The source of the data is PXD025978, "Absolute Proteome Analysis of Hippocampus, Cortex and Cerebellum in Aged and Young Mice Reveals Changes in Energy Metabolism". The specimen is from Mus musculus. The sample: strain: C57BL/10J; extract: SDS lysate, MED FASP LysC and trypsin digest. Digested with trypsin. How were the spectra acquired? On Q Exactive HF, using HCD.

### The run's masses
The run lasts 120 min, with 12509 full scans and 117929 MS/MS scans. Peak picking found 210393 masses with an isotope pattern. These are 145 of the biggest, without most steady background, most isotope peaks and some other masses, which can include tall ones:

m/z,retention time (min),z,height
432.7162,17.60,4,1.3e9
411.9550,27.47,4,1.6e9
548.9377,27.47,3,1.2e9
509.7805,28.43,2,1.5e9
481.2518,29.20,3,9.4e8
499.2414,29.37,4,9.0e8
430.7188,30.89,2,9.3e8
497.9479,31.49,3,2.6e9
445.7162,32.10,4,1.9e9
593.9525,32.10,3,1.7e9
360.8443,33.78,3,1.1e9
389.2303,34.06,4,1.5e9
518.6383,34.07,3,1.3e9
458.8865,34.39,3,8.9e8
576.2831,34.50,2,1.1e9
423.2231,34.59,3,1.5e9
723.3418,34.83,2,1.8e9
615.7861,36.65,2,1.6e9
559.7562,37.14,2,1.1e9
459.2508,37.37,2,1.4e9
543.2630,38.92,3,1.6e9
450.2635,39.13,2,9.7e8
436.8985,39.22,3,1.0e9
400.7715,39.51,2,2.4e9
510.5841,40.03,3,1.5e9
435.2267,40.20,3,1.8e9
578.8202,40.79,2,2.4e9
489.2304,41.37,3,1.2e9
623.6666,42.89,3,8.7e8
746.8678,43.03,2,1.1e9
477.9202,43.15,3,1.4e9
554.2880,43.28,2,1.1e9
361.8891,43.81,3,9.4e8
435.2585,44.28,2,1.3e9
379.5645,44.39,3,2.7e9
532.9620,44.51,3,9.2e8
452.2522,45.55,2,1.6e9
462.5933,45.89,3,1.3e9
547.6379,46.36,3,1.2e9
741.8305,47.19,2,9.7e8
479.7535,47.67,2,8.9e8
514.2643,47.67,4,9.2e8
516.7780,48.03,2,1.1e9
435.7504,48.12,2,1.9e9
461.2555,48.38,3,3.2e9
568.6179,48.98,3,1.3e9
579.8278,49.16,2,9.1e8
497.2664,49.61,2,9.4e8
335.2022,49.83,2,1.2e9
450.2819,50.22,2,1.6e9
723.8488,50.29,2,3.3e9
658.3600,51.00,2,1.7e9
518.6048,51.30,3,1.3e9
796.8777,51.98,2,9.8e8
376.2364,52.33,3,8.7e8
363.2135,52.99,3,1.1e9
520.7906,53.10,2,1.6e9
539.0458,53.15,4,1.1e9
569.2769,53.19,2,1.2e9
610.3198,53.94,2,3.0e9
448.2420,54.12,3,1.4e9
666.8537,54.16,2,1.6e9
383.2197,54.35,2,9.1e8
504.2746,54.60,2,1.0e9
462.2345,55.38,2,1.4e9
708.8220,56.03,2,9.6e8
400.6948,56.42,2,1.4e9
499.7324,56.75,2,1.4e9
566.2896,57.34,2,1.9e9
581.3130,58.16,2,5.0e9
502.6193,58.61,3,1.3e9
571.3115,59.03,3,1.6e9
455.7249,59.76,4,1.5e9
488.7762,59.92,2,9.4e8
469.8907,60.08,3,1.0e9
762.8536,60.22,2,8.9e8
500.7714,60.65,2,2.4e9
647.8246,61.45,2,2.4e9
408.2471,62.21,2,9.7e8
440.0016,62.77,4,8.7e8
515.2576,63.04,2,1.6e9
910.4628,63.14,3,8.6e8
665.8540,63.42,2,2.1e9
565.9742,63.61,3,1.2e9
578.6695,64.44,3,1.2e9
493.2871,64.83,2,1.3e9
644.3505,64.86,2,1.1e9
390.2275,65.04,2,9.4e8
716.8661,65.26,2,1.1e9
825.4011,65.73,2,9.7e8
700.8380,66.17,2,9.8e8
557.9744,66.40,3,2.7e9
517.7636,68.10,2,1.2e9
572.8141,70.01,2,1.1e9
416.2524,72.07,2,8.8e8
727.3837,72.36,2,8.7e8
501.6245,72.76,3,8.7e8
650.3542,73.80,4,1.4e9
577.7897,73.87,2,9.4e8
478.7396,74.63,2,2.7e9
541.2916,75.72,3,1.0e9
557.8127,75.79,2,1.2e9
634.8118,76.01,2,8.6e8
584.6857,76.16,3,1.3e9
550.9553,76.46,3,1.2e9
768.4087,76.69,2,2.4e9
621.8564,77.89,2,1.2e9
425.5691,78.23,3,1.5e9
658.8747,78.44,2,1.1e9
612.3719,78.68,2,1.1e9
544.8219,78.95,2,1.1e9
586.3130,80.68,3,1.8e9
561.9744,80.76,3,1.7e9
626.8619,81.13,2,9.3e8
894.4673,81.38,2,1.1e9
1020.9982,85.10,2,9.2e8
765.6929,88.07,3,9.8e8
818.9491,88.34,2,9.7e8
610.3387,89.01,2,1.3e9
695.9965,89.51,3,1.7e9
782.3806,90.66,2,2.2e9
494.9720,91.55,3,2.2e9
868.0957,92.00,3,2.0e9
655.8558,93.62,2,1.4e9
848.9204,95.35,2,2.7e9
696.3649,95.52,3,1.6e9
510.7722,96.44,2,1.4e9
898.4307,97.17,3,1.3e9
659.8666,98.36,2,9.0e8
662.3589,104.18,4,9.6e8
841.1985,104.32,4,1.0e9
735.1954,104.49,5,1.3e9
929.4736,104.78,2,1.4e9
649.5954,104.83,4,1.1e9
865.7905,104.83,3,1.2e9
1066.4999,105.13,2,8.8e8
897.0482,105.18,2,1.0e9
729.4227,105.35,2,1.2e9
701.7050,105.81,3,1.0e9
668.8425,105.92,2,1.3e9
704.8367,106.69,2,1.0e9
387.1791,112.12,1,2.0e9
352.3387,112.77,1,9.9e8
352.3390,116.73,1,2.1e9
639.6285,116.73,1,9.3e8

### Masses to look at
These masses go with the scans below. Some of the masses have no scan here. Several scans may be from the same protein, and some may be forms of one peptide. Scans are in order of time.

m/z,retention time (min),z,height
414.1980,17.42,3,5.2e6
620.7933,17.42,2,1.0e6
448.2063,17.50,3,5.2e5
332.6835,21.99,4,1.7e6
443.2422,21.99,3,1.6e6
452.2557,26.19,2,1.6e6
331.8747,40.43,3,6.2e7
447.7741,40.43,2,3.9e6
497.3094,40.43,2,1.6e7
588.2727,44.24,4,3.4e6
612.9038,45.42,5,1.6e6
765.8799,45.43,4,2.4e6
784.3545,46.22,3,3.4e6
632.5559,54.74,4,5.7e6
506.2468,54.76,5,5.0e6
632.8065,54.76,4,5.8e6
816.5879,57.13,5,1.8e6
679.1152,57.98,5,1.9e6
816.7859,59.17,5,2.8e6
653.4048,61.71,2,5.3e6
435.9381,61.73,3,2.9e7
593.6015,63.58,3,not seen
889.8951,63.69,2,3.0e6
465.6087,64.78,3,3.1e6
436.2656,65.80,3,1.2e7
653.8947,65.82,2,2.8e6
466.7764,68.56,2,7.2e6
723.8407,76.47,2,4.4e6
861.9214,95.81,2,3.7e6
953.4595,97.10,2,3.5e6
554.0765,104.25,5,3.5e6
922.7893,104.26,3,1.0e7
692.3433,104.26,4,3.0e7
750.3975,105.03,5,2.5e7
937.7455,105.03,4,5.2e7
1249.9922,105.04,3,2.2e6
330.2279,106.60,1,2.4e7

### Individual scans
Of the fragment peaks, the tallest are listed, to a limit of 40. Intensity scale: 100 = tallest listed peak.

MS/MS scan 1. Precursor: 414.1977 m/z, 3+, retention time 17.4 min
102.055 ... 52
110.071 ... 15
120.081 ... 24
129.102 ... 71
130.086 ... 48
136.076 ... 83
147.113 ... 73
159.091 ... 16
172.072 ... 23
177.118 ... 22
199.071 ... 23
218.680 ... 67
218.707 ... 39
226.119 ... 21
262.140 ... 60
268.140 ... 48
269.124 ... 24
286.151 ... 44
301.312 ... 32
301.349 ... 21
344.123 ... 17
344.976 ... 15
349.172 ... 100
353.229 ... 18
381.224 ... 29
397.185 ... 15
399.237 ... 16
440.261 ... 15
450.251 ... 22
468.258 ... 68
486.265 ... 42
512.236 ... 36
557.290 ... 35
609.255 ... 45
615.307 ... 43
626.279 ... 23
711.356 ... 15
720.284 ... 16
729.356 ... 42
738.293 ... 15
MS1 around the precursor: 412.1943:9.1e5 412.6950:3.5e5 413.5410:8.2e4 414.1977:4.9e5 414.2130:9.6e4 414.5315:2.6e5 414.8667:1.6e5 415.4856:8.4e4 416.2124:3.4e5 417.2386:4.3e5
Top candidate: ERISENYSDK, 0.99
What each peak is: y1 at 147.113 | y2 at 262.140 | y3 at 349.172 | y4 at 512.236 | y5 at 626.279 | b2 at 286.151 | b3 at 399.237 | b4 at 486.265 | b5 at 615.307 | b6 at 729.356 | y1-H2O at 129.102 | y1-NH3 at 130.086 | y5-NH3 at 609.255 | y6-NH3 at 738.293 | b2-H2O at 268.140 | b2-NH3 at 269.124 | b3-H2O at 381.224 | b4-H2O at 468.258 | a1 at 102.055 | imm. Y at 136.076

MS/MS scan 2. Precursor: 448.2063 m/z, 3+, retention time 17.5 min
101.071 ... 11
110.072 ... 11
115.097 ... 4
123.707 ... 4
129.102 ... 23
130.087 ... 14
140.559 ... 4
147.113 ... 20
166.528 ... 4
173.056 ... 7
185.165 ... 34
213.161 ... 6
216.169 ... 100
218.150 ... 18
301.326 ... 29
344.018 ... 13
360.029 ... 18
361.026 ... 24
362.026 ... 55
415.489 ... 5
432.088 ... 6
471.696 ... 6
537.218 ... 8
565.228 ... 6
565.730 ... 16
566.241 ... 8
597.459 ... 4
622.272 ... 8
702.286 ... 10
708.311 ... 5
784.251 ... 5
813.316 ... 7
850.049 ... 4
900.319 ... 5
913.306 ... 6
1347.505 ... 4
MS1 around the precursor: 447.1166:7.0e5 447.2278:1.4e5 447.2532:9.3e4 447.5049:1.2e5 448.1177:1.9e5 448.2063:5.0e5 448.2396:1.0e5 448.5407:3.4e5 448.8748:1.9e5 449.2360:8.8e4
Top candidate: VLGDQQHCDEAK, 0.99
What each peak is: y1 at 147.113 | y2 at 218.150 | y5 at 565.228 | y6 at 702.286 | y9 2+ at 537.218 | y10 2+ at 565.730 | y11 2+ at 622.272 | b2 at 213.161 | y1-H2O at 129.102 | y1-NH3 at 130.087 | y7-NH3 at 813.316 | a2 at 185.165 | imm. Q at 101.071 | imm. H at 110.072

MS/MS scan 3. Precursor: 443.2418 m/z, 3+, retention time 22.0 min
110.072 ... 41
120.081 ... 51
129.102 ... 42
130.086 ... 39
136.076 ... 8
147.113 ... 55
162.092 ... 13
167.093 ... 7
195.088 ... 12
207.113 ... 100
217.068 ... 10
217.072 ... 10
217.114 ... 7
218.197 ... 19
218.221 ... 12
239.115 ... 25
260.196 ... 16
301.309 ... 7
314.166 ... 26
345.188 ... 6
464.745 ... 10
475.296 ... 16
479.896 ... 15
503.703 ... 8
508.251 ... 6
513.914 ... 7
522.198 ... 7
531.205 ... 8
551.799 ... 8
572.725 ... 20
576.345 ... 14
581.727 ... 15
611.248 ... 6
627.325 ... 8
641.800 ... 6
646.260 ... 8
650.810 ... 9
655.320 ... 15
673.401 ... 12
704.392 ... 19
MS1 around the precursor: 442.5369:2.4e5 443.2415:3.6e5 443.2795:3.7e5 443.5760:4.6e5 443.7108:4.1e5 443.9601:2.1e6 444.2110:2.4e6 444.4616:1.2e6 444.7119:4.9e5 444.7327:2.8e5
Top candidate: TSRYFPTTARK, 0.99
What each peak is: y1 at 147.113 | y4 at 475.296 | y5 at 576.345 | y6 at 673.401 | b3 at 345.188 | b4 at 508.251 | b5 at 655.320 | y1-H2O at 129.102 | y1-NH3 at 130.086 | a5 at 627.325 | imm. F at 120.081 | imm. Y at 136.076

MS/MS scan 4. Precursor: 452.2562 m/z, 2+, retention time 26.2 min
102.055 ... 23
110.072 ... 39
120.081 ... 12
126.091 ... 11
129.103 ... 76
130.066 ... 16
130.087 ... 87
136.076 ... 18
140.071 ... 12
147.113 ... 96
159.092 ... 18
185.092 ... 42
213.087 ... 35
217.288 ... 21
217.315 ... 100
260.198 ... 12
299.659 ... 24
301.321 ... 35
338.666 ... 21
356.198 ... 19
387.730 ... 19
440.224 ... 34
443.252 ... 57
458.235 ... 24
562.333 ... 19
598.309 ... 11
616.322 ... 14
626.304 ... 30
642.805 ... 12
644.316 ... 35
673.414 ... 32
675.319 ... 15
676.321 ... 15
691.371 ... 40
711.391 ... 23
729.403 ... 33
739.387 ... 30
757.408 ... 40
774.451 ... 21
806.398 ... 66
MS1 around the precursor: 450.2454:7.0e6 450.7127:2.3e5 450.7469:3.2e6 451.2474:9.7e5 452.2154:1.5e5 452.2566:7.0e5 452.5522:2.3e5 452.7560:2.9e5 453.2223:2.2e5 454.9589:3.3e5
Top candidate: ETARWIK, 0.50; ETARWLK, 0.50
What each peak is for the leading candidate: y1 at 147.113 | y2 at 260.198 | y5 at 673.414 | y6 at 774.451 | y6 2+ at 387.730 | b4 at 458.235 | b5 at 644.316 | b6 at 757.408 | y1-H2O at 129.103 | y1-NH3 at 130.087 | b2-H2O at 213.087 | b4-H2O at 440.224 | b5-H2O at 626.304 | b6-H2O at 739.387 | a1 at 102.055 | a5 at 616.322 | a6 at 729.403 | p-H2O 2+ at 443.252 | imm. W at 159.092

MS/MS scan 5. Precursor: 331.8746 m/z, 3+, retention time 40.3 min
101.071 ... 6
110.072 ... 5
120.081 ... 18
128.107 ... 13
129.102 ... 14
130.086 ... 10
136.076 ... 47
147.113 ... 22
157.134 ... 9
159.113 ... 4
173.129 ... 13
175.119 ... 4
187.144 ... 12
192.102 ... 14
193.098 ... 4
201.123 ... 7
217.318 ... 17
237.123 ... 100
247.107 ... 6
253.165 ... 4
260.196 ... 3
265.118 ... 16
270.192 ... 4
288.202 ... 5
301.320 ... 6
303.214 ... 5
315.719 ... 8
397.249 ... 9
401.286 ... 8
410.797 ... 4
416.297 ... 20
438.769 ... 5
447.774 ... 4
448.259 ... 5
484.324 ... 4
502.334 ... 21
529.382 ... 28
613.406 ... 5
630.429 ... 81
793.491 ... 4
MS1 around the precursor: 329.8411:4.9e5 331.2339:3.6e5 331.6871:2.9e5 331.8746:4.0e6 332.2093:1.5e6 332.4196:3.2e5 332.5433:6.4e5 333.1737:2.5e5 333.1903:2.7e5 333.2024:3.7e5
Top candidate: VTYTLLRK, 0.99
What each peak is: y1 at 147.113 | y2 at 303.214 | y3 at 416.297 | y4 at 529.382 | y5 at 630.429 | y5 2+ at 315.719 | y6 at 793.491 | y6 2+ at 397.249 | y7 2+ at 447.774 | b2 at 201.123 | y1-H2O at 129.102 | y1-NH3 at 130.086 | y5-NH3 at 613.406 | y7-H2O 2+ at 438.769 | a2 at 173.129 | int. TY-CO at 237.123 | int. TY-H2O at 247.107 | int. TY at 265.118 | int. LR at 270.192 | int. TLLR at 484.324 | imm. Y at 136.076

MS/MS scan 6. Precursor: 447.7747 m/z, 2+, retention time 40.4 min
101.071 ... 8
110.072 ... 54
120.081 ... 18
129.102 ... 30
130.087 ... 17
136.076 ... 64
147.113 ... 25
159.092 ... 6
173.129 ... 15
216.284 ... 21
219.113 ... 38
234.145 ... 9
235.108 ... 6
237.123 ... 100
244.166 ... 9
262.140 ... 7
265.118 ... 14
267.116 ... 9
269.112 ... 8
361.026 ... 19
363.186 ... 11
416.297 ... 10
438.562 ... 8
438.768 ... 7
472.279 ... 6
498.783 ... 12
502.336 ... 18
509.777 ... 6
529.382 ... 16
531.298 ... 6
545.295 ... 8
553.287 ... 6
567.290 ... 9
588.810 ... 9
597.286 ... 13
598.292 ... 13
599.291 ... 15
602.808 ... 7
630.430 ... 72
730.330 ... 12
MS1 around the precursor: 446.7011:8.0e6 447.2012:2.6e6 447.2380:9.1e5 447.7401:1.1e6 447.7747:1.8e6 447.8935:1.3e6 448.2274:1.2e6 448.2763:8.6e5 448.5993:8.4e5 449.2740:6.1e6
Compared with scan 5, this peptide measures about 99.07 Da lighter. The two peak together, so the shorter may have broken off the longer in the ion source. The peaks in common include scan 5's y1, y3, y4 and y5.
Top candidate: TYTLLRK, 0.95
What each peak is: y1 at 147.113 | y3 at 416.297 | y4 at 529.382 | y5 at 630.430 | b2 at 265.118 | y1-H2O at 129.102 | y1-NH3 at 130.087 | a2 at 237.123 | p-H2O 2+ at 438.768 | imm. Y at 136.076

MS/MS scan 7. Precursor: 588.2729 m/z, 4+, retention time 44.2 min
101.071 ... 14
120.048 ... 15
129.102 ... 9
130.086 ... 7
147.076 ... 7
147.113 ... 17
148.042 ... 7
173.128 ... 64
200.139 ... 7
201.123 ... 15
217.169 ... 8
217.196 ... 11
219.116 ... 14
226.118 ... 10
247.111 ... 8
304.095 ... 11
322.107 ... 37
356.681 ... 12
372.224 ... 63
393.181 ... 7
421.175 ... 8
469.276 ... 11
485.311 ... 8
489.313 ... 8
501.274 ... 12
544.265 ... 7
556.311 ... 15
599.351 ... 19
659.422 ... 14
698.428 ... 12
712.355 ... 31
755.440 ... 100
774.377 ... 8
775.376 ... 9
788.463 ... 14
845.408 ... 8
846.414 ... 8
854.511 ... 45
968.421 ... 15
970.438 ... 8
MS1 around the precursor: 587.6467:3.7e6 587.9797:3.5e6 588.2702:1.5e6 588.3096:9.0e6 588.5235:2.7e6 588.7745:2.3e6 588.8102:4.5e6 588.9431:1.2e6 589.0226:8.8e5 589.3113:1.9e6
Top candidate: TVSSASRMFSNPDNGSPAMTHR, 0.60
What each peak is: y4 at 544.265 | y6 at 712.355 | y6 2+ at 356.681 | b2 at 201.123 | a2 at 173.128
Another precursor seems to contribute: NIRMMQAQEAVSRVK, 3+, precursor 587.65. Ions: y1 at 147.113 | y4 at 489.313 | y6 at 659.422 | b6 at 774.377 | y7 at 788.463 | b7 at 845.408

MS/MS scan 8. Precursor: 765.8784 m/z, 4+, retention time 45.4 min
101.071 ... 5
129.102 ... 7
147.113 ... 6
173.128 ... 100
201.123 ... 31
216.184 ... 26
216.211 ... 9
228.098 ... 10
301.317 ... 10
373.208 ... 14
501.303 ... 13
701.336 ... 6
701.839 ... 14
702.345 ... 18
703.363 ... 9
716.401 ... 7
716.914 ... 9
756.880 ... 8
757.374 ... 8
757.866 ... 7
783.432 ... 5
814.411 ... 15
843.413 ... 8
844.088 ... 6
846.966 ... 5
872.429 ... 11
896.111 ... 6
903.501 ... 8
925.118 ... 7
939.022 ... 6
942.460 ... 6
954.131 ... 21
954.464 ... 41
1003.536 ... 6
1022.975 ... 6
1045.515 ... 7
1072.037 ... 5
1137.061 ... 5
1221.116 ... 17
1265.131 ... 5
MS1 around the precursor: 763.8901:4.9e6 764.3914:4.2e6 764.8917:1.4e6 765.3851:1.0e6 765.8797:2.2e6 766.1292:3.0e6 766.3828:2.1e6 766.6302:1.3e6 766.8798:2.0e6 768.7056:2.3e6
Top candidate: TVSSASSPAMTHRNLTSSSLNDISDKPEK, 0.90
What each peak is: y1 at 147.113 | y3 at 373.208 | y4 at 501.303 | y6 at 703.363 | y9 at 1045.515 | y20 2+ at 1137.061 | y22 2+ at 1221.116 | y22 3+ at 814.411 | y23 3+ at 843.413 | y24 3+ at 872.429 | y25 3+ at 896.111 | y26 3+ at 925.118 | y27 3+ at 954.131 | b2 at 201.123 | y1-H2O at 129.102 | y13-NH3 2+ at 701.839 | a2 at 173.128 | y13-NH3 2+ isotope at 702.345 | y27 3+ isotope at 954.464

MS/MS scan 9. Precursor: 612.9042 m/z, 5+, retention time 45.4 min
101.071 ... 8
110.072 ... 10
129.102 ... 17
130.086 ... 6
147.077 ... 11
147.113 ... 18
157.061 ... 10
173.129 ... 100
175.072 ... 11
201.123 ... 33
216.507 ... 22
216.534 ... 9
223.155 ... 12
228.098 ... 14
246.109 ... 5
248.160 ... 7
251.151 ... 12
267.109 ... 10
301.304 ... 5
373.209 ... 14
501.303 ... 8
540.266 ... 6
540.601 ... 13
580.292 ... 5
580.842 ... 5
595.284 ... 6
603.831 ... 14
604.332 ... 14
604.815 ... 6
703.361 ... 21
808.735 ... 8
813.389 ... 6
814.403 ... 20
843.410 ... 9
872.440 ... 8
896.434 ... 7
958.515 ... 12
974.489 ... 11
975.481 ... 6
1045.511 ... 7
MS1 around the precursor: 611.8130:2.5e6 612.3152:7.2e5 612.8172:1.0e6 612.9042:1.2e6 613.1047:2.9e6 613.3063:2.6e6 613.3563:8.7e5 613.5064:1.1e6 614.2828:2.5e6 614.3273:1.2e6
Same neutral mass as scan 8, in a different charge state and at about the same time. Shared peaks include scan 8's y1, y3, y4, y6, y9, y22 3+, y23 3+ and y24 3+.
Top candidate: TVSSASSPAMTHRNLTSSSLNDISDKPEK, 0.90
What each peak is: y1 at 147.113 | y3 at 373.209 | y4 at 501.303 | y4 2+ at 251.151 | y6 at 703.361 | y9 at 1045.511 | y22 3+ at 814.403 | y23 3+ at 843.410 | y24 3+ at 872.440 | b2 at 201.123 | y1-H2O at 129.102 | y1-NH3 at 130.086 | a2 at 173.129 | int. SS-CO at 147.077 | int. SS-H2O at 157.061 | int. SS at 175.072 | int. SSA-H2O at 228.098 | int. SSA at 246.109 | imm. H at 110.072

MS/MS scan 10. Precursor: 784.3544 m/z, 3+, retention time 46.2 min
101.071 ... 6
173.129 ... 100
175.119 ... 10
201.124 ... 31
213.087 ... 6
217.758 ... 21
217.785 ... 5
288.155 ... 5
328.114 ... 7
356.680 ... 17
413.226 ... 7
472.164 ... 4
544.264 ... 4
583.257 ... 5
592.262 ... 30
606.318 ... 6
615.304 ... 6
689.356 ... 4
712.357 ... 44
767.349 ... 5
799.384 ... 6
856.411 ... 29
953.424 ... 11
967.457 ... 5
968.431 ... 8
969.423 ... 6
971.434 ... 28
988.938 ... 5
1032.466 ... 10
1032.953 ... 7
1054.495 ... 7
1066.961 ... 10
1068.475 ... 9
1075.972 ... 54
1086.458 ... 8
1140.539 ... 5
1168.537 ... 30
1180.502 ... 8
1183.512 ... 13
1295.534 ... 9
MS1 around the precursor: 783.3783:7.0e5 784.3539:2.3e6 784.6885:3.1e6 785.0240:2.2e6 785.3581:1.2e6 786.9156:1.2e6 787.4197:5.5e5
Top candidate: TVSSASRMFSNPDN[+0.9840]GSPAMTHR, 0.99
What each peak is: y1 at 175.119 | y3 at 413.226 | y4 at 544.264 | y5 at 615.304 | y6 at 712.357 | y6 2+ at 356.680 | y7 at 799.384 | y8 at 856.411 | y9 at 971.434 | y10 at 1086.458 | y11 at 1183.512 | y11 2+ at 592.262 | y17 2+ at 953.424 | y18 2+ at 988.938 | y19 2+ at 1032.466 | y20 2+ at 1075.972 | b2 at 201.124 | b3 at 288.155 | b7 at 689.356 | b9 at 967.457 | b10 at 1054.495 | b11 at 1168.537 | y11-H2O 2+ at 583.257 | y20-H2O 2+ at 1066.961 | a2 at 173.129 | a11 at 1140.539 | int. PD at 213.087 | int. PDN[+0.9840] at 328.114 | int. PDN[+0.9840]GS at 472.164

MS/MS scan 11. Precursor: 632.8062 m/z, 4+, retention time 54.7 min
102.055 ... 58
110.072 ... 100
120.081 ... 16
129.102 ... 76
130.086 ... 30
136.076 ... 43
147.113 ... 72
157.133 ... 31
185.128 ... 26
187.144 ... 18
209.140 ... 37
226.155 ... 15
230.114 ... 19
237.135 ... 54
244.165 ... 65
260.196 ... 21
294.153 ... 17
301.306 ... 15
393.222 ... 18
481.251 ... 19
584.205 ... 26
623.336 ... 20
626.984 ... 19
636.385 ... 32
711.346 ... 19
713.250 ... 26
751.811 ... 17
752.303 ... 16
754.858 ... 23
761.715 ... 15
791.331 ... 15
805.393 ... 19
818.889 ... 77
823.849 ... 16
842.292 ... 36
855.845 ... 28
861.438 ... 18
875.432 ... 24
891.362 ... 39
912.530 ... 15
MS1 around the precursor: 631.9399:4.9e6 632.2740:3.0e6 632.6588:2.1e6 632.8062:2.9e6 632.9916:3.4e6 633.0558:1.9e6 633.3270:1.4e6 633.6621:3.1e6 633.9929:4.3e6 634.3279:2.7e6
Top candidate: HVCDEEEVEGHHTIYIGVHVPK with an M+1 precursor, 0.90
What each peak is: y1 at 147.113 | y2 at 244.165 | y6 at 636.385 | y8 at 912.530 | b2 at 237.135 | b5 at 584.205 | b6 at 713.250 | b7 at 842.292 | b13 2+ at 751.811 | y1-H2O at 129.102 | y1-NH3 at 130.086 | y2-H2O at 226.155 | a2 at 209.140 | int. GVHV at 393.222 | imm. E at 102.055 | imm. H at 110.072 | imm. Y at 136.076

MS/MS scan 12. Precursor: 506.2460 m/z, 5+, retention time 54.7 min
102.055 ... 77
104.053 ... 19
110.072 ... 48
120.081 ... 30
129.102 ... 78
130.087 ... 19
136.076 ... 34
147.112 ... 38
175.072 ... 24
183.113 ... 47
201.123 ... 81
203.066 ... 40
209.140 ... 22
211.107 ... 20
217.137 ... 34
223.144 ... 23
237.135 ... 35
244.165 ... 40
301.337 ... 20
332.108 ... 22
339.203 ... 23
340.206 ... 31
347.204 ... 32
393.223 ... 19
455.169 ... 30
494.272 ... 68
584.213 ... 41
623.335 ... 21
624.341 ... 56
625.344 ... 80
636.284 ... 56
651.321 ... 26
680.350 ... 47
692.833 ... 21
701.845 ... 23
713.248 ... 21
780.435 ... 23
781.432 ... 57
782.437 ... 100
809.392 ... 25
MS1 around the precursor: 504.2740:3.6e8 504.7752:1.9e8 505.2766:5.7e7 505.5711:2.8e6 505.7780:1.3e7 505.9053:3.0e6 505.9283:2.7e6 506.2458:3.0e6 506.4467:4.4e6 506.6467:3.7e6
Top candidate: HVCDEEEVEGHHTIYIGVHVPK, 0.90
What each peak is: y1 at 147.112 | y2 at 244.165 | b2 at 237.135 | b4 at 455.169 | b5 at 584.213 | b6 at 713.248 | y1-H2O at 129.102 | y1-NH3 at 130.087 | a2 at 209.140 | int. GVHV at 393.223 | imm. E at 102.055 | imm. H at 110.072 | imm. Y at 136.076
Another precursor seems to contribute: SDEWFATR, 2+, precursor 506.23. Ions: b2 at 203.066 | b3 at 332.108 | y3 at 347.204 | y4 at 494.272 | y5 at 680.350 | y6 at 809.392

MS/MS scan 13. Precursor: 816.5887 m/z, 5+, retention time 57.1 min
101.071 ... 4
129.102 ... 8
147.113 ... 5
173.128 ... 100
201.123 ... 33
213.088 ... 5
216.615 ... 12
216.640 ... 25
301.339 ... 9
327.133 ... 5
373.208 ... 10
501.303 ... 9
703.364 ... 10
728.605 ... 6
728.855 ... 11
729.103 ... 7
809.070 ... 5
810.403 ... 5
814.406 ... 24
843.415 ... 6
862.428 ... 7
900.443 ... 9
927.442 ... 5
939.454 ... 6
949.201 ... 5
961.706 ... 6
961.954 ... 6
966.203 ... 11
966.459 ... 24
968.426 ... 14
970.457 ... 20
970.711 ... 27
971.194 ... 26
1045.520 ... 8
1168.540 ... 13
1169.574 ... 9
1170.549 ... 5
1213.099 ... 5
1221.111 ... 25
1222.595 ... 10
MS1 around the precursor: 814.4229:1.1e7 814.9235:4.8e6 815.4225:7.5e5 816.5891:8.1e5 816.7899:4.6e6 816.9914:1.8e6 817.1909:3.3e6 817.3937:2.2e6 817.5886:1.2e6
Top candidate: TVSSASRMFSNPDNGSPAMTHRNLTSSSLNDISDKPEK, 0.90
What each peak is: y1 at 147.113 | y3 at 373.208 | y4 at 501.303 | y6 at 703.364 | y9 at 1045.520 | y22 2+ at 1221.111 | y22 3+ at 814.406 | y23 3+ at 843.415 | y24 3+ at 862.428 | y25 3+ at 900.443 | b2 at 201.123 | b11 at 1168.540 | y1-H2O at 129.102 | a2 at 173.128 | int. PD at 213.088 | int. NPD at 327.133

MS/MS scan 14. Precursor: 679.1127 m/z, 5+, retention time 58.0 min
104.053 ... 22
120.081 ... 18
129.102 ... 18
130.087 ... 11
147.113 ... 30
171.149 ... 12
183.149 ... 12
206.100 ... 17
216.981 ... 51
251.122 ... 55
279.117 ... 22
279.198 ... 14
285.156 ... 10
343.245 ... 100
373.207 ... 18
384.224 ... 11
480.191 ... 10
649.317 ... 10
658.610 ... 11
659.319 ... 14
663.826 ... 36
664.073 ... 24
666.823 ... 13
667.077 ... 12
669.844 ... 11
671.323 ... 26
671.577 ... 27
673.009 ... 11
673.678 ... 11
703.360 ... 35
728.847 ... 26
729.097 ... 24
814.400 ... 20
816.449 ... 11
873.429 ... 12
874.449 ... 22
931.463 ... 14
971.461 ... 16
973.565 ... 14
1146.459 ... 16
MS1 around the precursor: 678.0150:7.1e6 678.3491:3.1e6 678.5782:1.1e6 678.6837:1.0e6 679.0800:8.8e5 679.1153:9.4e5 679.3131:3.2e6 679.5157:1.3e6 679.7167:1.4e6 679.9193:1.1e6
Top candidate: MFSNPDN[+0.9840]GSPAMTHRNLTSSSLNDISDKPEK, 0.50; MFSNPDNGSPAMTHRNLTSSSLN[+0.9840]DISDKPEK, 0.10; MFSNPDNGSPAMTHRN[+0.9840]LTSSSLNDISDKPEK, 0.10
What each peak is for the leading candidate: y1 at 147.113 | y3 at 373.207 | y6 at 703.360 | y7 at 816.449 | y8 at 931.463 | y12 2+ at 666.823 | y16 2+ at 874.449 | y22 3+ at 814.400 | y27 3+ at 971.461 | b2 at 279.117 | b4 at 480.191 | y1-H2O at 129.102 | y1-NH3 at 130.087 | a2 at 251.122 | imm. M at 104.053 | imm. F at 120.081

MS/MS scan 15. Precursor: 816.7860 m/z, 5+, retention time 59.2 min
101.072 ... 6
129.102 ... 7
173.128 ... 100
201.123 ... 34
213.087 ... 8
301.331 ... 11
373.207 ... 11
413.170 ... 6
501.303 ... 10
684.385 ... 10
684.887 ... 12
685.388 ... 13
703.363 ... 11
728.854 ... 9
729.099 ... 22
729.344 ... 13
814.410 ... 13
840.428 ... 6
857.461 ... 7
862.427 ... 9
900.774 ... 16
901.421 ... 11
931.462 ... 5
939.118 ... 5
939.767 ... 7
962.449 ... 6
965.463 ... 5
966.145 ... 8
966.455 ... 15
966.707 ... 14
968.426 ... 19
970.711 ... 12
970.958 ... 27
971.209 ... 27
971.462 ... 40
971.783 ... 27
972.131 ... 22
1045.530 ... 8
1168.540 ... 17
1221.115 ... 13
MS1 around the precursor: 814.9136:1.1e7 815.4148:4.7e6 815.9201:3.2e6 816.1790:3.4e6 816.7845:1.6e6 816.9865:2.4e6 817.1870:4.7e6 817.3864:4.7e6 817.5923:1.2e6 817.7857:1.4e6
Top candidate: TVSSASRMFSNPDN[+0.9840]GSPAMTHRNLTSSSLNDISDKPEK, 0.35
What each peak is: y3 at 373.207 | y4 at 501.303 | y6 at 703.363 | y8 at 931.462 | y9 at 1045.530 | y22 2+ at 1221.115 | y22 3+ at 814.410 | y24 3+ at 862.427 | y25 3+ at 900.774 | y26 3+ at 939.118 | y27 3+ at 971.462 | b2 at 201.123 | b11 at 1168.540 | y1-H2O at 129.102 | a2 at 173.128 | int. PD at 213.087

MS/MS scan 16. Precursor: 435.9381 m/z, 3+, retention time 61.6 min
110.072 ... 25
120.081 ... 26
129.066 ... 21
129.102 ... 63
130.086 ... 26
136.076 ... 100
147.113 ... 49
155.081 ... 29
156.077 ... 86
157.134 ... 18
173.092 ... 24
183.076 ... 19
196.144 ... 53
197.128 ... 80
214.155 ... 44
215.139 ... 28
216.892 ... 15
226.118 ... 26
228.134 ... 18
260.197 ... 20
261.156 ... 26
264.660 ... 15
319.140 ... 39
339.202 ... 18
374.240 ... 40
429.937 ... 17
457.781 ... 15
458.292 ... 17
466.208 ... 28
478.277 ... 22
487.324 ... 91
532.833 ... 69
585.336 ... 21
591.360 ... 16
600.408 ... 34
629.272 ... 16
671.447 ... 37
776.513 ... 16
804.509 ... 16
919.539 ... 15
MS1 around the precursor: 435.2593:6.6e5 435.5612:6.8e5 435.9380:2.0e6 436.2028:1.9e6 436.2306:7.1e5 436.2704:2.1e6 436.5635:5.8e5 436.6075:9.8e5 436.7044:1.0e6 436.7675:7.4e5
Top candidate: QIPRILGPGLNK, 0.99
What each peak is: y1 at 147.113 | y2 at 261.156 | y3 at 374.240 | y5 2+ at 264.660 | y6 at 585.336 | y10 2+ at 532.833 | b3 at 339.202 | y1-H2O at 129.102 | y1-NH3 at 130.086 | b4-NH3 at 478.277 | b5-NH3 at 591.360 | b9-H2O 2+ at 457.781 | a2 at 214.155 | p-H2O 3+ at 429.937

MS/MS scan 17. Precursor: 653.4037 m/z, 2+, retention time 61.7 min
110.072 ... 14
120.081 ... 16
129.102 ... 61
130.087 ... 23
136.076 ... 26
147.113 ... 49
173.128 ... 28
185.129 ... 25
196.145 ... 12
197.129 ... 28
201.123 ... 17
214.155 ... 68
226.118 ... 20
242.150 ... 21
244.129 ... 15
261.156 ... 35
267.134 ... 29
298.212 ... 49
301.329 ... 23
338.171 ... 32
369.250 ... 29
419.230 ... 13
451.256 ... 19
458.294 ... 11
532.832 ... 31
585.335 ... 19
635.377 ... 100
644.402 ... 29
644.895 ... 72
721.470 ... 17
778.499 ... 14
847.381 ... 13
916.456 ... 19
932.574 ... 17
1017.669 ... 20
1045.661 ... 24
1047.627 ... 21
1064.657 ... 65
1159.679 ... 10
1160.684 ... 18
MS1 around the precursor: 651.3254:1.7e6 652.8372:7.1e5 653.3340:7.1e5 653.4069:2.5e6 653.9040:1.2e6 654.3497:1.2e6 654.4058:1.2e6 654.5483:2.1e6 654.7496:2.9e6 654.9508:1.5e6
Same neutral mass as scan 16, at another charge and at about the same time. Shared peaks include scan 16's y1, y2, y6 and y10 2+.
Top candidate: QIPRILGPGLNK, 0.98
What each peak is: y1 at 147.113 | y2 at 261.156 | y6 at 585.335 | y10 at 1064.657 | y10 2+ at 532.832 | b2 at 242.150 | b6 at 721.470 | b7 at 778.499 | b9 at 932.574 | b10 at 1045.661 | y1-H2O at 129.102 | y1-NH3 at 130.087 | y2-NH3 at 244.129 | y10-NH3 at 1047.627 | a2 at 214.155 | p-H2O 2+ at 644.402 | p-NH3 2+ at 644.895

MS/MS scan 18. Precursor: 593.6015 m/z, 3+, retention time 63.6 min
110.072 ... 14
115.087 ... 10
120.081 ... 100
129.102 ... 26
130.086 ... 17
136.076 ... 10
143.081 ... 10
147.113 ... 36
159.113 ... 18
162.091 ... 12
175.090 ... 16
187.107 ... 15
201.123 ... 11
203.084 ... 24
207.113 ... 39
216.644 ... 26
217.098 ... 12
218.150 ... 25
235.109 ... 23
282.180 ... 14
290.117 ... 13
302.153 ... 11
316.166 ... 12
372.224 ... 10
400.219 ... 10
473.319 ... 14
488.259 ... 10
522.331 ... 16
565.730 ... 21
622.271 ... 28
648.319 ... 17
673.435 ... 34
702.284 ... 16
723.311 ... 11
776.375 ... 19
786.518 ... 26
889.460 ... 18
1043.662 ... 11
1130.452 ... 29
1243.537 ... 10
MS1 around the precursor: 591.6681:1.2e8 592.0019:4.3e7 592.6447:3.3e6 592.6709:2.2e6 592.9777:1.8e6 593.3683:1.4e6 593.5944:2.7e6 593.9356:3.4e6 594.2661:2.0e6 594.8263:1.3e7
Against scan 2, the neutral mass is about 436.19 Da heavier. Shared peaks include that scan's y1, y2, y6, y10 2+ and y11 2+.
Top candidate: FSVCVLGDQQHCDEAK, 0.90
What each peak is: y1 at 147.113 | y2 at 218.150 | y6 at 702.284 | y10 at 1130.452 | y10 2+ at 565.730 | y11 at 1243.537 | y11 2+ at 622.271 | y13 2+ at 723.311 | b2 at 235.109 | y1-H2O at 129.102 | y1-NH3 at 130.086 | y2-NH3 at 201.123 | b2-H2O at 217.098 | b3-H2O at 316.166 | a2 at 207.113 | int. SV-CO at 159.113 | int. VC-CO at 175.090 | int. SV at 187.107 | int. VC at 203.084 | int. SVC at 290.117 | int. VCV at 302.153 | imm. H at 110.072 | imm. F at 120.081
Another precursor seems to contribute: AASGLLSIGLRK, 2+, precursor 593.37. Ions: b2 at 143.081 | b5 at 400.219 | y4 at 473.319 | y6 at 673.435 | y7 at 786.518 | y10 at 1043.662

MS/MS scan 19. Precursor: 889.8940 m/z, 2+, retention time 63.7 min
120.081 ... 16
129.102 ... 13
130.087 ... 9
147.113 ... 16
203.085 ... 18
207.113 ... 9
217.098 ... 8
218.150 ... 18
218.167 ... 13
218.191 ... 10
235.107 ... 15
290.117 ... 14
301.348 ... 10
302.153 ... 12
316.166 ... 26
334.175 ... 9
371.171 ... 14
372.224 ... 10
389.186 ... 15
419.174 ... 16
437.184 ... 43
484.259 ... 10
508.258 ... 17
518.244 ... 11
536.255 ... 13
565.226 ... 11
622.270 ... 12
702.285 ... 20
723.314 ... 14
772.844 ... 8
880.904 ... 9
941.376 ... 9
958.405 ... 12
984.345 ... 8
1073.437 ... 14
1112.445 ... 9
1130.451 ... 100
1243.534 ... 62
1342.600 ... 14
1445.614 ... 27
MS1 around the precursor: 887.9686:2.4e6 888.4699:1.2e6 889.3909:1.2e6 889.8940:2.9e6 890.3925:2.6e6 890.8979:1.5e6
The same neutral mass as scan 18, at another charge and at about the same time. Recurring here: that scan's b2, y1, y2, y6, y10, y11, y11 2+ and y13 2+.
Top candidate: FSVCVLGDQQHCDEAK, 0.99
What each peak is: y1 at 147.113 | y2 at 218.150 | y5 at 565.226 | y6 at 702.285 | y8 at 958.405 | y9 at 1073.437 | y10 at 1130.451 | y11 at 1243.534 | y11 2+ at 622.270 | y12 at 1342.600 | y13 at 1445.614 | y13 2+ at 723.314 | y14 2+ at 772.844 | b2 at 235.107 | b3 at 334.175 | b4 at 437.184 | b5 at 536.255 | y1-H2O at 129.102 | y1-NH3 at 130.087 | y8-NH3 at 941.376 | y10-H2O at 1112.445 | b2-H2O at 217.098 | b3-H2O at 316.166 | b4-H2O at 419.174 | b5-H2O at 518.244 | a2 at 207.113 | a5 at 508.258 | int. VC at 203.085 | int. SVC at 290.117 | int. VCV at 302.153 | int. SVCV at 389.186 | imm. F at 120.081

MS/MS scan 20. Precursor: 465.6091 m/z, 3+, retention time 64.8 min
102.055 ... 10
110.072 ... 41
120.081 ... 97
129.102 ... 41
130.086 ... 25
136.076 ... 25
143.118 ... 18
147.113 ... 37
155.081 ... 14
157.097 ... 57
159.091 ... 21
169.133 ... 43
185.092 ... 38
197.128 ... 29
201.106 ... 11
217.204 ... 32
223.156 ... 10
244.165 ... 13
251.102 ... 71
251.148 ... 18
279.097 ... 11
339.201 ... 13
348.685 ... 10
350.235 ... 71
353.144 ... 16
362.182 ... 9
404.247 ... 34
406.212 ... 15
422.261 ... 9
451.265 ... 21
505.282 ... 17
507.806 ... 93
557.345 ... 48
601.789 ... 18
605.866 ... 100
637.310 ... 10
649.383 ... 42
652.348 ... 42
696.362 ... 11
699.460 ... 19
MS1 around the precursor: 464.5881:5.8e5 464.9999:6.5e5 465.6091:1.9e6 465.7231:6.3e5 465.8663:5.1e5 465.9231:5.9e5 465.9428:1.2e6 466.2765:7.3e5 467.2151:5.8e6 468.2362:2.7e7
Top candidate: PSPVLSDGVVRLR, 0.99
What each peak is: y6 at 699.460 | y6 2+ at 350.235 | y8 2+ at 451.265 | y9 2+ at 507.806 | y10 2+ at 557.345 | y11 2+ at 605.866 | y11 3+ at 404.247 | y12 2+ at 649.383 | b2 at 185.092 | b7 at 696.362 | a2 at 157.097

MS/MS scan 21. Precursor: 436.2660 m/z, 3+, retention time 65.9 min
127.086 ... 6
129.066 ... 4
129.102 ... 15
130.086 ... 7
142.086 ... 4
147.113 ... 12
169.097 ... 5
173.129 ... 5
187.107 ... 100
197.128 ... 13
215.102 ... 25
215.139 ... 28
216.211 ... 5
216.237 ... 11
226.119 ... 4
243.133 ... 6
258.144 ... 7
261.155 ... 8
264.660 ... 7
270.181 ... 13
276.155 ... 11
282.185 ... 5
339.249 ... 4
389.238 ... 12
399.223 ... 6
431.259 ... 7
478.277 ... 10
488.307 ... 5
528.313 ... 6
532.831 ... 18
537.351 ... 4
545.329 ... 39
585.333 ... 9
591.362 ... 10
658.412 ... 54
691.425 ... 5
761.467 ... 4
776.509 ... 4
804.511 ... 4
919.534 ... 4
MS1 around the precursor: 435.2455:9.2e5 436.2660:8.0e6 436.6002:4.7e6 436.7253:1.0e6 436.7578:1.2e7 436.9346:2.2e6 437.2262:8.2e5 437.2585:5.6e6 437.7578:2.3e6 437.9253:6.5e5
Compared with scan 17, this peptide measures about 0.98 Da heavier. Shared peaks include that scan's y1, y2, y6 and y10 2+. Moved by the same mass: that scan's b2 to 243.133.
Top candidate: Q[+0.9840]IPRILGPGLNK, 0.98
What each peak is: y1 at 147.113 | y2 at 261.155 | y4 at 431.259 | y5 at 528.313 | y5 2+ at 264.660 | y6 at 585.333 | y10 2+ at 532.831 | b2 at 243.133 | y1-H2O at 129.102 | y1-NH3 at 130.086 | b4-H2O at 478.277 | b5-H2O at 591.362 | b7-H2O at 761.467 | a2 at 215.139 | int. PRILG at 537.351

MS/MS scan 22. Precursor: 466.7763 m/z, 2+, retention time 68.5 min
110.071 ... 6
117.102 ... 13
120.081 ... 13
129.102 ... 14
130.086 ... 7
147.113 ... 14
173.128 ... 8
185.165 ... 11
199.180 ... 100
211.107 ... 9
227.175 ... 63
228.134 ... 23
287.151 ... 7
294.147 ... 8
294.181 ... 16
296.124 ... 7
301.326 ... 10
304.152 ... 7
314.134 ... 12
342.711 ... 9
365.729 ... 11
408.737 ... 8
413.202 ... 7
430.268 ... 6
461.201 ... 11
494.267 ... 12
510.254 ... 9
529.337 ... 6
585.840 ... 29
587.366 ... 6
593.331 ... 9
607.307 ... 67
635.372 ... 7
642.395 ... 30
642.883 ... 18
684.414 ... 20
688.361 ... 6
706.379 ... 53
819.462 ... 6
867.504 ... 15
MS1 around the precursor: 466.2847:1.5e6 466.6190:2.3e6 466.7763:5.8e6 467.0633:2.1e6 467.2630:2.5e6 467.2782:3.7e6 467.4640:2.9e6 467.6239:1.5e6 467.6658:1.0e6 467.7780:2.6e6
Top candidate: LIVPSEFK, 0.99
What each peak is: y1 at 147.113 | y2 at 294.181 | y4 at 510.254 | y5 at 607.307 | y6 at 706.379 | y7 at 819.462 | b2 at 227.175 | y1-H2O at 129.102 | y1-NH3 at 130.086 | y6-H2O at 688.361 | a2 at 199.180 | int. PSE-H2O at 296.124 | int. PSE at 314.134 | int. VPSE at 413.202 | int. PSEF at 461.201 | imm. F at 120.081

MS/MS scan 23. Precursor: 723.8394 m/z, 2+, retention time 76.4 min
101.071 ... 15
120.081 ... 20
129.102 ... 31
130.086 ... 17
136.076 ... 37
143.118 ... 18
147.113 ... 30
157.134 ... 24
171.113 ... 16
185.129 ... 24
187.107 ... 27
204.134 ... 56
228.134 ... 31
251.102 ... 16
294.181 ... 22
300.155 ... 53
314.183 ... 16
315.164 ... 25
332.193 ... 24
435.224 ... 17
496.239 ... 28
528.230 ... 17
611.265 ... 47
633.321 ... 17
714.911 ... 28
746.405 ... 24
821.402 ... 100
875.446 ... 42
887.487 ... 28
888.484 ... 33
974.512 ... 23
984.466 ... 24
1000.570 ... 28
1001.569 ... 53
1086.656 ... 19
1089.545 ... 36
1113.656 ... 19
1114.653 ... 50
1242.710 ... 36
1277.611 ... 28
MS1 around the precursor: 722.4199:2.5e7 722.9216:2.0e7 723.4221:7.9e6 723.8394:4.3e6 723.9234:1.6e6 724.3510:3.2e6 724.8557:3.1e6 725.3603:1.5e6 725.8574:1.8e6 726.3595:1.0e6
Top candidate: LADYYPIN[+0.9840]SDFK, 0.99
What each peak is: y1 at 147.113 | y2 at 294.181 | y4 at 496.239 | y5 at 611.265 | y7 at 821.402 | y8 at 984.466 | b2 at 185.129 | b3 at 300.155 | y1-H2O at 129.102 | y1-NH3 at 130.086 | a2 at 157.134 | int. PIN[+0.9840]SD at 528.230 | imm. F at 120.081 | imm. Y at 136.076

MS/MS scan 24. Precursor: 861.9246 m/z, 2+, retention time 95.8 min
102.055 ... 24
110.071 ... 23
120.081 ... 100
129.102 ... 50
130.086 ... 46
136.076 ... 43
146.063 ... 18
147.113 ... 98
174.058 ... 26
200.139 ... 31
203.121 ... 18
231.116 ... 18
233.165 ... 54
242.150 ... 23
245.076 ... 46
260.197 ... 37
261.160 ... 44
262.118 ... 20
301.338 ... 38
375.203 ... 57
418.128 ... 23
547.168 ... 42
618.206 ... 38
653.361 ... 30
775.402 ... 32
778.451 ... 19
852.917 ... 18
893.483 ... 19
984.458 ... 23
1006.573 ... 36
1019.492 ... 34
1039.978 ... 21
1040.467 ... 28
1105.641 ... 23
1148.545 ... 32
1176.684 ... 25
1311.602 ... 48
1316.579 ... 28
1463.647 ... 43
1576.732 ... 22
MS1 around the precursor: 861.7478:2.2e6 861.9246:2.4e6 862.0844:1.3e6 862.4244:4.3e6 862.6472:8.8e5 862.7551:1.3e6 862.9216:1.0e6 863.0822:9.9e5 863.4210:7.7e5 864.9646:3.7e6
Top candidate: [+42.0106]-MEDEAVLDRGASFLK, 0.99
What each peak is: y1 at 147.113 | y2 at 260.197 | y7 at 778.451 | y8 at 893.483 | y9 at 1006.573 | y10 at 1105.641 | y11 at 1176.684 | y12 2+ at 653.361 | y14 2+ at 775.402 | b1 at 174.058 | b3 at 418.128 | b4 at 547.168 | b5 at 618.206 | b12 at 1316.579 | b13 at 1463.647 | b14 at 1576.732 | y1-H2O at 129.102 | y1-NH3 at 130.086 | a1 at 146.063 | p-H2O 2+ at 852.917 | int. FL-CO at 233.165 | int. ED at 245.076 | int. FL at 261.160 | imm. E at 102.055 | imm. F at 120.081

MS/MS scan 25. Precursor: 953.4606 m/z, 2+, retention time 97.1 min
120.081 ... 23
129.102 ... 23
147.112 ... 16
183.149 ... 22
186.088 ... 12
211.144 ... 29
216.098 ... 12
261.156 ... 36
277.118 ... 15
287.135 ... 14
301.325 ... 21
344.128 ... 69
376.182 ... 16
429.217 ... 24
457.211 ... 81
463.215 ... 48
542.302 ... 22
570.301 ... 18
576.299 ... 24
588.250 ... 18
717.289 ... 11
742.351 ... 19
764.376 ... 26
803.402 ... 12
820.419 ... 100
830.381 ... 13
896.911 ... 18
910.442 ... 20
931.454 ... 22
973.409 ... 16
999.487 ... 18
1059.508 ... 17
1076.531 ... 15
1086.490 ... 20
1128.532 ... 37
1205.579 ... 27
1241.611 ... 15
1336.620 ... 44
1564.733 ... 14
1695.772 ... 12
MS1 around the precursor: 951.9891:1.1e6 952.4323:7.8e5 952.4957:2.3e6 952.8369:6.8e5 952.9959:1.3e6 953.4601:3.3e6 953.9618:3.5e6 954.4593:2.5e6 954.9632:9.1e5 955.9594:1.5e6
Top candidate: IPMDIMEQQPFLSDNK, 0.99
What each peak is: y1 at 147.112 | y2 at 261.156 | y3 at 376.182 | y4 at 463.215 | y5 at 576.299 | y7 at 820.419 | y9 at 1076.531 | y10 at 1205.579 | y11 at 1336.620 | y13 at 1564.733 | y14 at 1695.772 | y15 2+ at 896.911 | b2 at 211.144 | b4 at 457.211 | b5 at 570.301 | b7 at 830.381 | b9 at 1086.490 | y1-H2O at 129.102 | y8-NH3 at 931.454 | y9-NH3 at 1059.508 | a2 at 183.149 | a4 at 429.217 | a5 at 542.302 | int. PMD at 344.128 | int. PMDIM at 588.250 | imm. F at 120.081

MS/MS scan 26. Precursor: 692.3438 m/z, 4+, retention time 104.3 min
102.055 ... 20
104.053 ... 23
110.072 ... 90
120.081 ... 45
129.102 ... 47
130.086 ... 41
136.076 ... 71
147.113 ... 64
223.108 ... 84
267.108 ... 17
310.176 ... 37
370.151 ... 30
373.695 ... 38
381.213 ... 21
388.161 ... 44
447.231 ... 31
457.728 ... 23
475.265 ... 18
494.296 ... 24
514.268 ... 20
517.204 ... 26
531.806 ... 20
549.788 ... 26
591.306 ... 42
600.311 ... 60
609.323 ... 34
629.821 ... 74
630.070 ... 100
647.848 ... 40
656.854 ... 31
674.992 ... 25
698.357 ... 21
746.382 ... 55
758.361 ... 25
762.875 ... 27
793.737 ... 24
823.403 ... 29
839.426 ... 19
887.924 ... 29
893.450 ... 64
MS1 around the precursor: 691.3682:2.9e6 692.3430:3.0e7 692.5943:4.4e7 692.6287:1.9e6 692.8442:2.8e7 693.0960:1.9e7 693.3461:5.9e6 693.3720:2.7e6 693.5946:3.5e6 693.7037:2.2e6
Top candidate: SYHEIGRAIATLMSDEVFHDIAYK, 0.99
What each peak is: y1 at 147.113 | y2 at 310.176 | y3 at 381.213 | y4 at 494.296 | y5 at 609.323 | y6 at 746.382 | y6 2+ at 373.695 | y7 at 893.450 | y7 2+ at 447.231 | y21 3+ at 793.737 | y22 3+ at 839.426 | y22 4+ at 629.821 | b3 at 388.161 | b4 at 517.204 | b8 2+ at 457.728 | b9 2+ at 514.268 | b10 2+ at 549.788 | b11 2+ at 600.311 | b12 2+ at 656.854 | b15 2+ at 823.403 | b16 2+ at 887.924 | b20 3+ at 758.361 | y1-H2O at 129.102 | y1-NH3 at 130.086 | b3-H2O at 370.151 | b12-H2O 2+ at 647.848 | a2 at 223.108 | int. HE at 267.108 | imm. E at 102.055 | imm. M at 104.053 | imm. H at 110.072 | imm. F at 120.081 | imm. Y at 136.076 | y22 4+ isotope at 630.070

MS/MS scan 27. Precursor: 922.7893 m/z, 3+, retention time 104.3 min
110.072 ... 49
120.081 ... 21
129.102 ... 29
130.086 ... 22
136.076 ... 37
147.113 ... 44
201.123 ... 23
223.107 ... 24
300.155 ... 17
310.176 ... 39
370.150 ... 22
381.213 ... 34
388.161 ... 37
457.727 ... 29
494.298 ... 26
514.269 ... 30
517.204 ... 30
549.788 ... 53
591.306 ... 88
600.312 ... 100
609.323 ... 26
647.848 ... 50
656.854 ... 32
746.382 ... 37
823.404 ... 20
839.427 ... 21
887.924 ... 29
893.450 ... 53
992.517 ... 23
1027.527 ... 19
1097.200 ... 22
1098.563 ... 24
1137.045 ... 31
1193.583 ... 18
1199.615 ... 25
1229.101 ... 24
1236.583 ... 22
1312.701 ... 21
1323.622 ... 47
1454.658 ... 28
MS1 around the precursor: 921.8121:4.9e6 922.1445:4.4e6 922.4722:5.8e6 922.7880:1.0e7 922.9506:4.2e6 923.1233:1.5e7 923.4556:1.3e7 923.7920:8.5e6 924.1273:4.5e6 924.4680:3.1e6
Same neutral mass as scan 26, in a different charge state and at about the same time. Recurring here: scan 26's y1, y2, y3, y4, y5, y6, y7 and y22 3+.
Top candidate: SYHEIGRAIATLMSDEVFHDIAYK, 0.99
What each peak is: y1 at 147.113 | y2 at 310.176 | y3 at 381.213 | y4 at 494.298 | y5 at 609.323 | y6 at 746.382 | y7 at 893.450 | y8 at 992.517 | y10 at 1236.583 | y11 at 1323.622 | y12 at 1454.658 | y22 3+ at 839.427 | b3 at 388.161 | b4 at 517.204 | b8 2+ at 457.727 | b9 at 1027.527 | b9 2+ at 514.269 | b10 at 1098.563 | b10 2+ at 549.788 | b11 at 1199.615 | b11 2+ at 600.312 | b12 at 1312.701 | b12 2+ at 656.854 | b15 2+ at 823.404 | b16 2+ at 887.924 | b20 2+ at 1137.045 | b21 2+ at 1193.583 | b22 2+ at 1229.101 | y1-H2O at 129.102 | y1-NH3 at 130.086 | b3-H2O at 370.150 | b12-H2O 2+ at 647.848 | a2 at 223.107 | int. EIG at 300.155 | imm. H at 110.072 | imm. F at 120.081 | imm. Y at 136.076

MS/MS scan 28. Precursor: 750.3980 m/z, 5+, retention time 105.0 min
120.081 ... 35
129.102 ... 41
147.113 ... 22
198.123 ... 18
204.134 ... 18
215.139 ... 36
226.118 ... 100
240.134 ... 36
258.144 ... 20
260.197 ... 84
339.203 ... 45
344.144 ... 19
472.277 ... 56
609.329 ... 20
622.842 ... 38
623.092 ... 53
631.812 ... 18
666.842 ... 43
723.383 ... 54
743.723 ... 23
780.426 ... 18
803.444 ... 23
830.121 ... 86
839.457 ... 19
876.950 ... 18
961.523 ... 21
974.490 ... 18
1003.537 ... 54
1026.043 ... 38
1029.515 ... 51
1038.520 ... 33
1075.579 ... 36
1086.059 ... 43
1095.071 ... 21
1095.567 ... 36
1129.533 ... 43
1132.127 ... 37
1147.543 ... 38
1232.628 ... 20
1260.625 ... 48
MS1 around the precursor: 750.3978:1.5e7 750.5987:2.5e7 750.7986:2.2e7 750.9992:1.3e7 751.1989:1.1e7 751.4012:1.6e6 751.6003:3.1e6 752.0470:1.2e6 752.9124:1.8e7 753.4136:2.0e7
Top candidate: GSIMLDREASSLPQLVEMIADHQIETGLLKPDLK, 0.90
What each peak is: y1 at 147.113 | y2 at 260.197 | y4 at 472.277 | y15 2+ at 839.457 | y17 2+ at 961.523 | y18 2+ at 1026.043 | y19 2+ at 1075.579 | y20 2+ at 1132.127 | y22 3+ at 830.121 | b3 at 258.144 | b11 at 1147.543 | b12 at 1260.625 | y1-H2O at 129.102 | b3-H2O at 240.134 | b11-H2O at 1129.533 | a12 at 1232.628 | int. LPQ at 339.203

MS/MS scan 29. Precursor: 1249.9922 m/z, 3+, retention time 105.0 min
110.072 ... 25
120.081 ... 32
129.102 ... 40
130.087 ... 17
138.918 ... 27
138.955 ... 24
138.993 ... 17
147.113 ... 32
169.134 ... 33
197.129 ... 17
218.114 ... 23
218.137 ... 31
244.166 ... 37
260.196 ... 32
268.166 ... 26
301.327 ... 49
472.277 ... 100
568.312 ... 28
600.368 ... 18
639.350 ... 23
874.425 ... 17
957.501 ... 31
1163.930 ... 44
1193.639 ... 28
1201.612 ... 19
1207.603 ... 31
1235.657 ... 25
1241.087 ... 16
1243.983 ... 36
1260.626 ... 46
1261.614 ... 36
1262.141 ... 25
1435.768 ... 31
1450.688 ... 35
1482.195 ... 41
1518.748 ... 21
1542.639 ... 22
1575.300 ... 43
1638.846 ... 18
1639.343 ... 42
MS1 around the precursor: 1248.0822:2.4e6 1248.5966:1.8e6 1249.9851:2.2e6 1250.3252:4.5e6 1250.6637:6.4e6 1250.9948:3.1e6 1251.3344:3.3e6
The same neutral mass as scan 28, at another charge and at about the same time. Recurring here: scan 28's b12, y1, y2 and y4.
Top candidate: GSIMLDREASSLPQLVEMIADHQIETGLLKPDLK, 0.60
What each peak is: y1 at 147.113 | y2 at 260.196 | y4 at 472.277 | y5 at 600.368 | b12 at 1260.626 | b23 2+ at 1261.614 | b30 2+ at 1638.846 | y1-H2O at 129.102 | y1-NH3 at 130.087 | y22-H2O 2+ at 1235.657 | p-H2O 3+ at 1243.983 | imm. H at 110.072 | b30 2+ isotope at 1639.343

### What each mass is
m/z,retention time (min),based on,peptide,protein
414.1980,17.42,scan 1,ERISENYSDK,Slc4a4
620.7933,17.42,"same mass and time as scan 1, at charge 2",ERISENYSDK,Slc4a4
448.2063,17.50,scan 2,VLGDQQHCDEAK,a variant or close relative of Rpl10a
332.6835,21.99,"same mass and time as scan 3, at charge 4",TSRYFPTTARK,Slc4a4
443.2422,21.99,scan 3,TSRYFPTTARK,Slc4a4
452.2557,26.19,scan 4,ETARWIK (I or L uncertain),Slc4a4 (or a close relative)
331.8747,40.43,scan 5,VTYTLLRK,Slc4a4
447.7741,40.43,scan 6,TYTLLRK,Slc4a4
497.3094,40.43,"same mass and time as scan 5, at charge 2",VTYTLLRK,Slc4a4
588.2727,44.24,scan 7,TVSSASRMFSNPDNGSPAMTHR (uncertain),"Slc4a4, if the peptide is right"
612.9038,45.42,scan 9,TVSSASSPAMTHRNLTSSSLNDISDKPEK,a variant or close relative of Slc4a4
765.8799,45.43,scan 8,TVSSASSPAMTHRNLTSSSLNDISDKPEK,a variant or close relative of Slc4a4
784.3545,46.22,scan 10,TVSSASRMFSNPDN[+0.9840]GSPAMTHR,Slc4a4
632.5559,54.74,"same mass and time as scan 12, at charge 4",HVCDEEEVEGHHTIYIGVHVPK,Slc4a4
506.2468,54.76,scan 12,HVCDEEEVEGHHTIYIGVHVPK,Slc4a4
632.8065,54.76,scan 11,HVCDEEEVEGHHTIYIGVHVPK with an M+1 precursor,Slc4a4
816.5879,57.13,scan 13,TVSSASRMFSNPDNGSPAMTHRNLTSSSLNDISDKPEK,Slc4a4
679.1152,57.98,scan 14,MFSNPDN[+0.9840]GSPAMTHRNLTSSSLNDISDKPEK (only a guess),"Slc4a4, if the peptide is right"
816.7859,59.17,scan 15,TVSSASRMFSNPDN[+0.9840]GSPAMTHRNLTSSSLNDISDKPEK (only a guess),"Slc4a4, if the peptide is right"
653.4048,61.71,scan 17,QIPRILGPGLNK,Rpl10a
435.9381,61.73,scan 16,QIPRILGPGLNK,Rpl10a
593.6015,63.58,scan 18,FSVCVLGDQQHCDEAK,a variant or close relative of Rpl10a
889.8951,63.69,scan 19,FSVCVLGDQQHCDEAK,a variant or close relative of Rpl10a
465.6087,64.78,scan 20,PSPVLSDGVVRLR,Grsf1
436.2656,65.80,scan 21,Q[+0.9840]IPRILGPGLNK,Rpl10a
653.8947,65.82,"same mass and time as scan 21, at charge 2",Q[+0.9840]IPRILGPGLNK,Rpl10a
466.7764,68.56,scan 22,LIVPSEFK,Slc4a4
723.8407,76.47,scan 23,LADYYPIN[+0.9840]SDFK,Slc4a4
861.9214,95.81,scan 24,[+42.0106]-MEDEAVLDRGASFLK,Slc4a4
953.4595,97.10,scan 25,IPMDIMEQQPFLSDNK,Slc4a4
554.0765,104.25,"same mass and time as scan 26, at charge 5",SYHEIGRAIATLMSDEVFHDIAYK,Slc4a4
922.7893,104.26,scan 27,SYHEIGRAIATLMSDEVFHDIAYK,Slc4a4
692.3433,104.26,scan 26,SYHEIGRAIATLMSDEVFHDIAYK,Slc4a4
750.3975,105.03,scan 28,GSIMLDREASSLPQLVEMIADHQIETGLLKPDLK,Slc4a4
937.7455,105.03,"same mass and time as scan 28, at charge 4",GSIMLDREASSLPQLVEMIADHQIETGLLKPDLK,Slc4a4
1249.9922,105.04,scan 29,GSIMLDREASSLPQLVEMIADHQIETGLLKPDLK (uncertain),"Slc4a4, if the peptide is right"
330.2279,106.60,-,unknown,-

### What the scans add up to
- Scans 1, 3, 4, 5, 6, 8, 9, 10, 11, 12, 13, 22, 23, 24, 25, 26, 27 and 28: 15 peptides of Electrogenic sodium bicarbonate cotransporter 1 (Slc4a4, O88343) or of its close relatives. Scans 7, 14, 15 and 29 may belong here too.
- Scans 2, 16, 17, 18, 19 and 21: 3 peptides of Large ribosomal subunit protein uL1 (Rpl10a, P53026) or of its close relatives.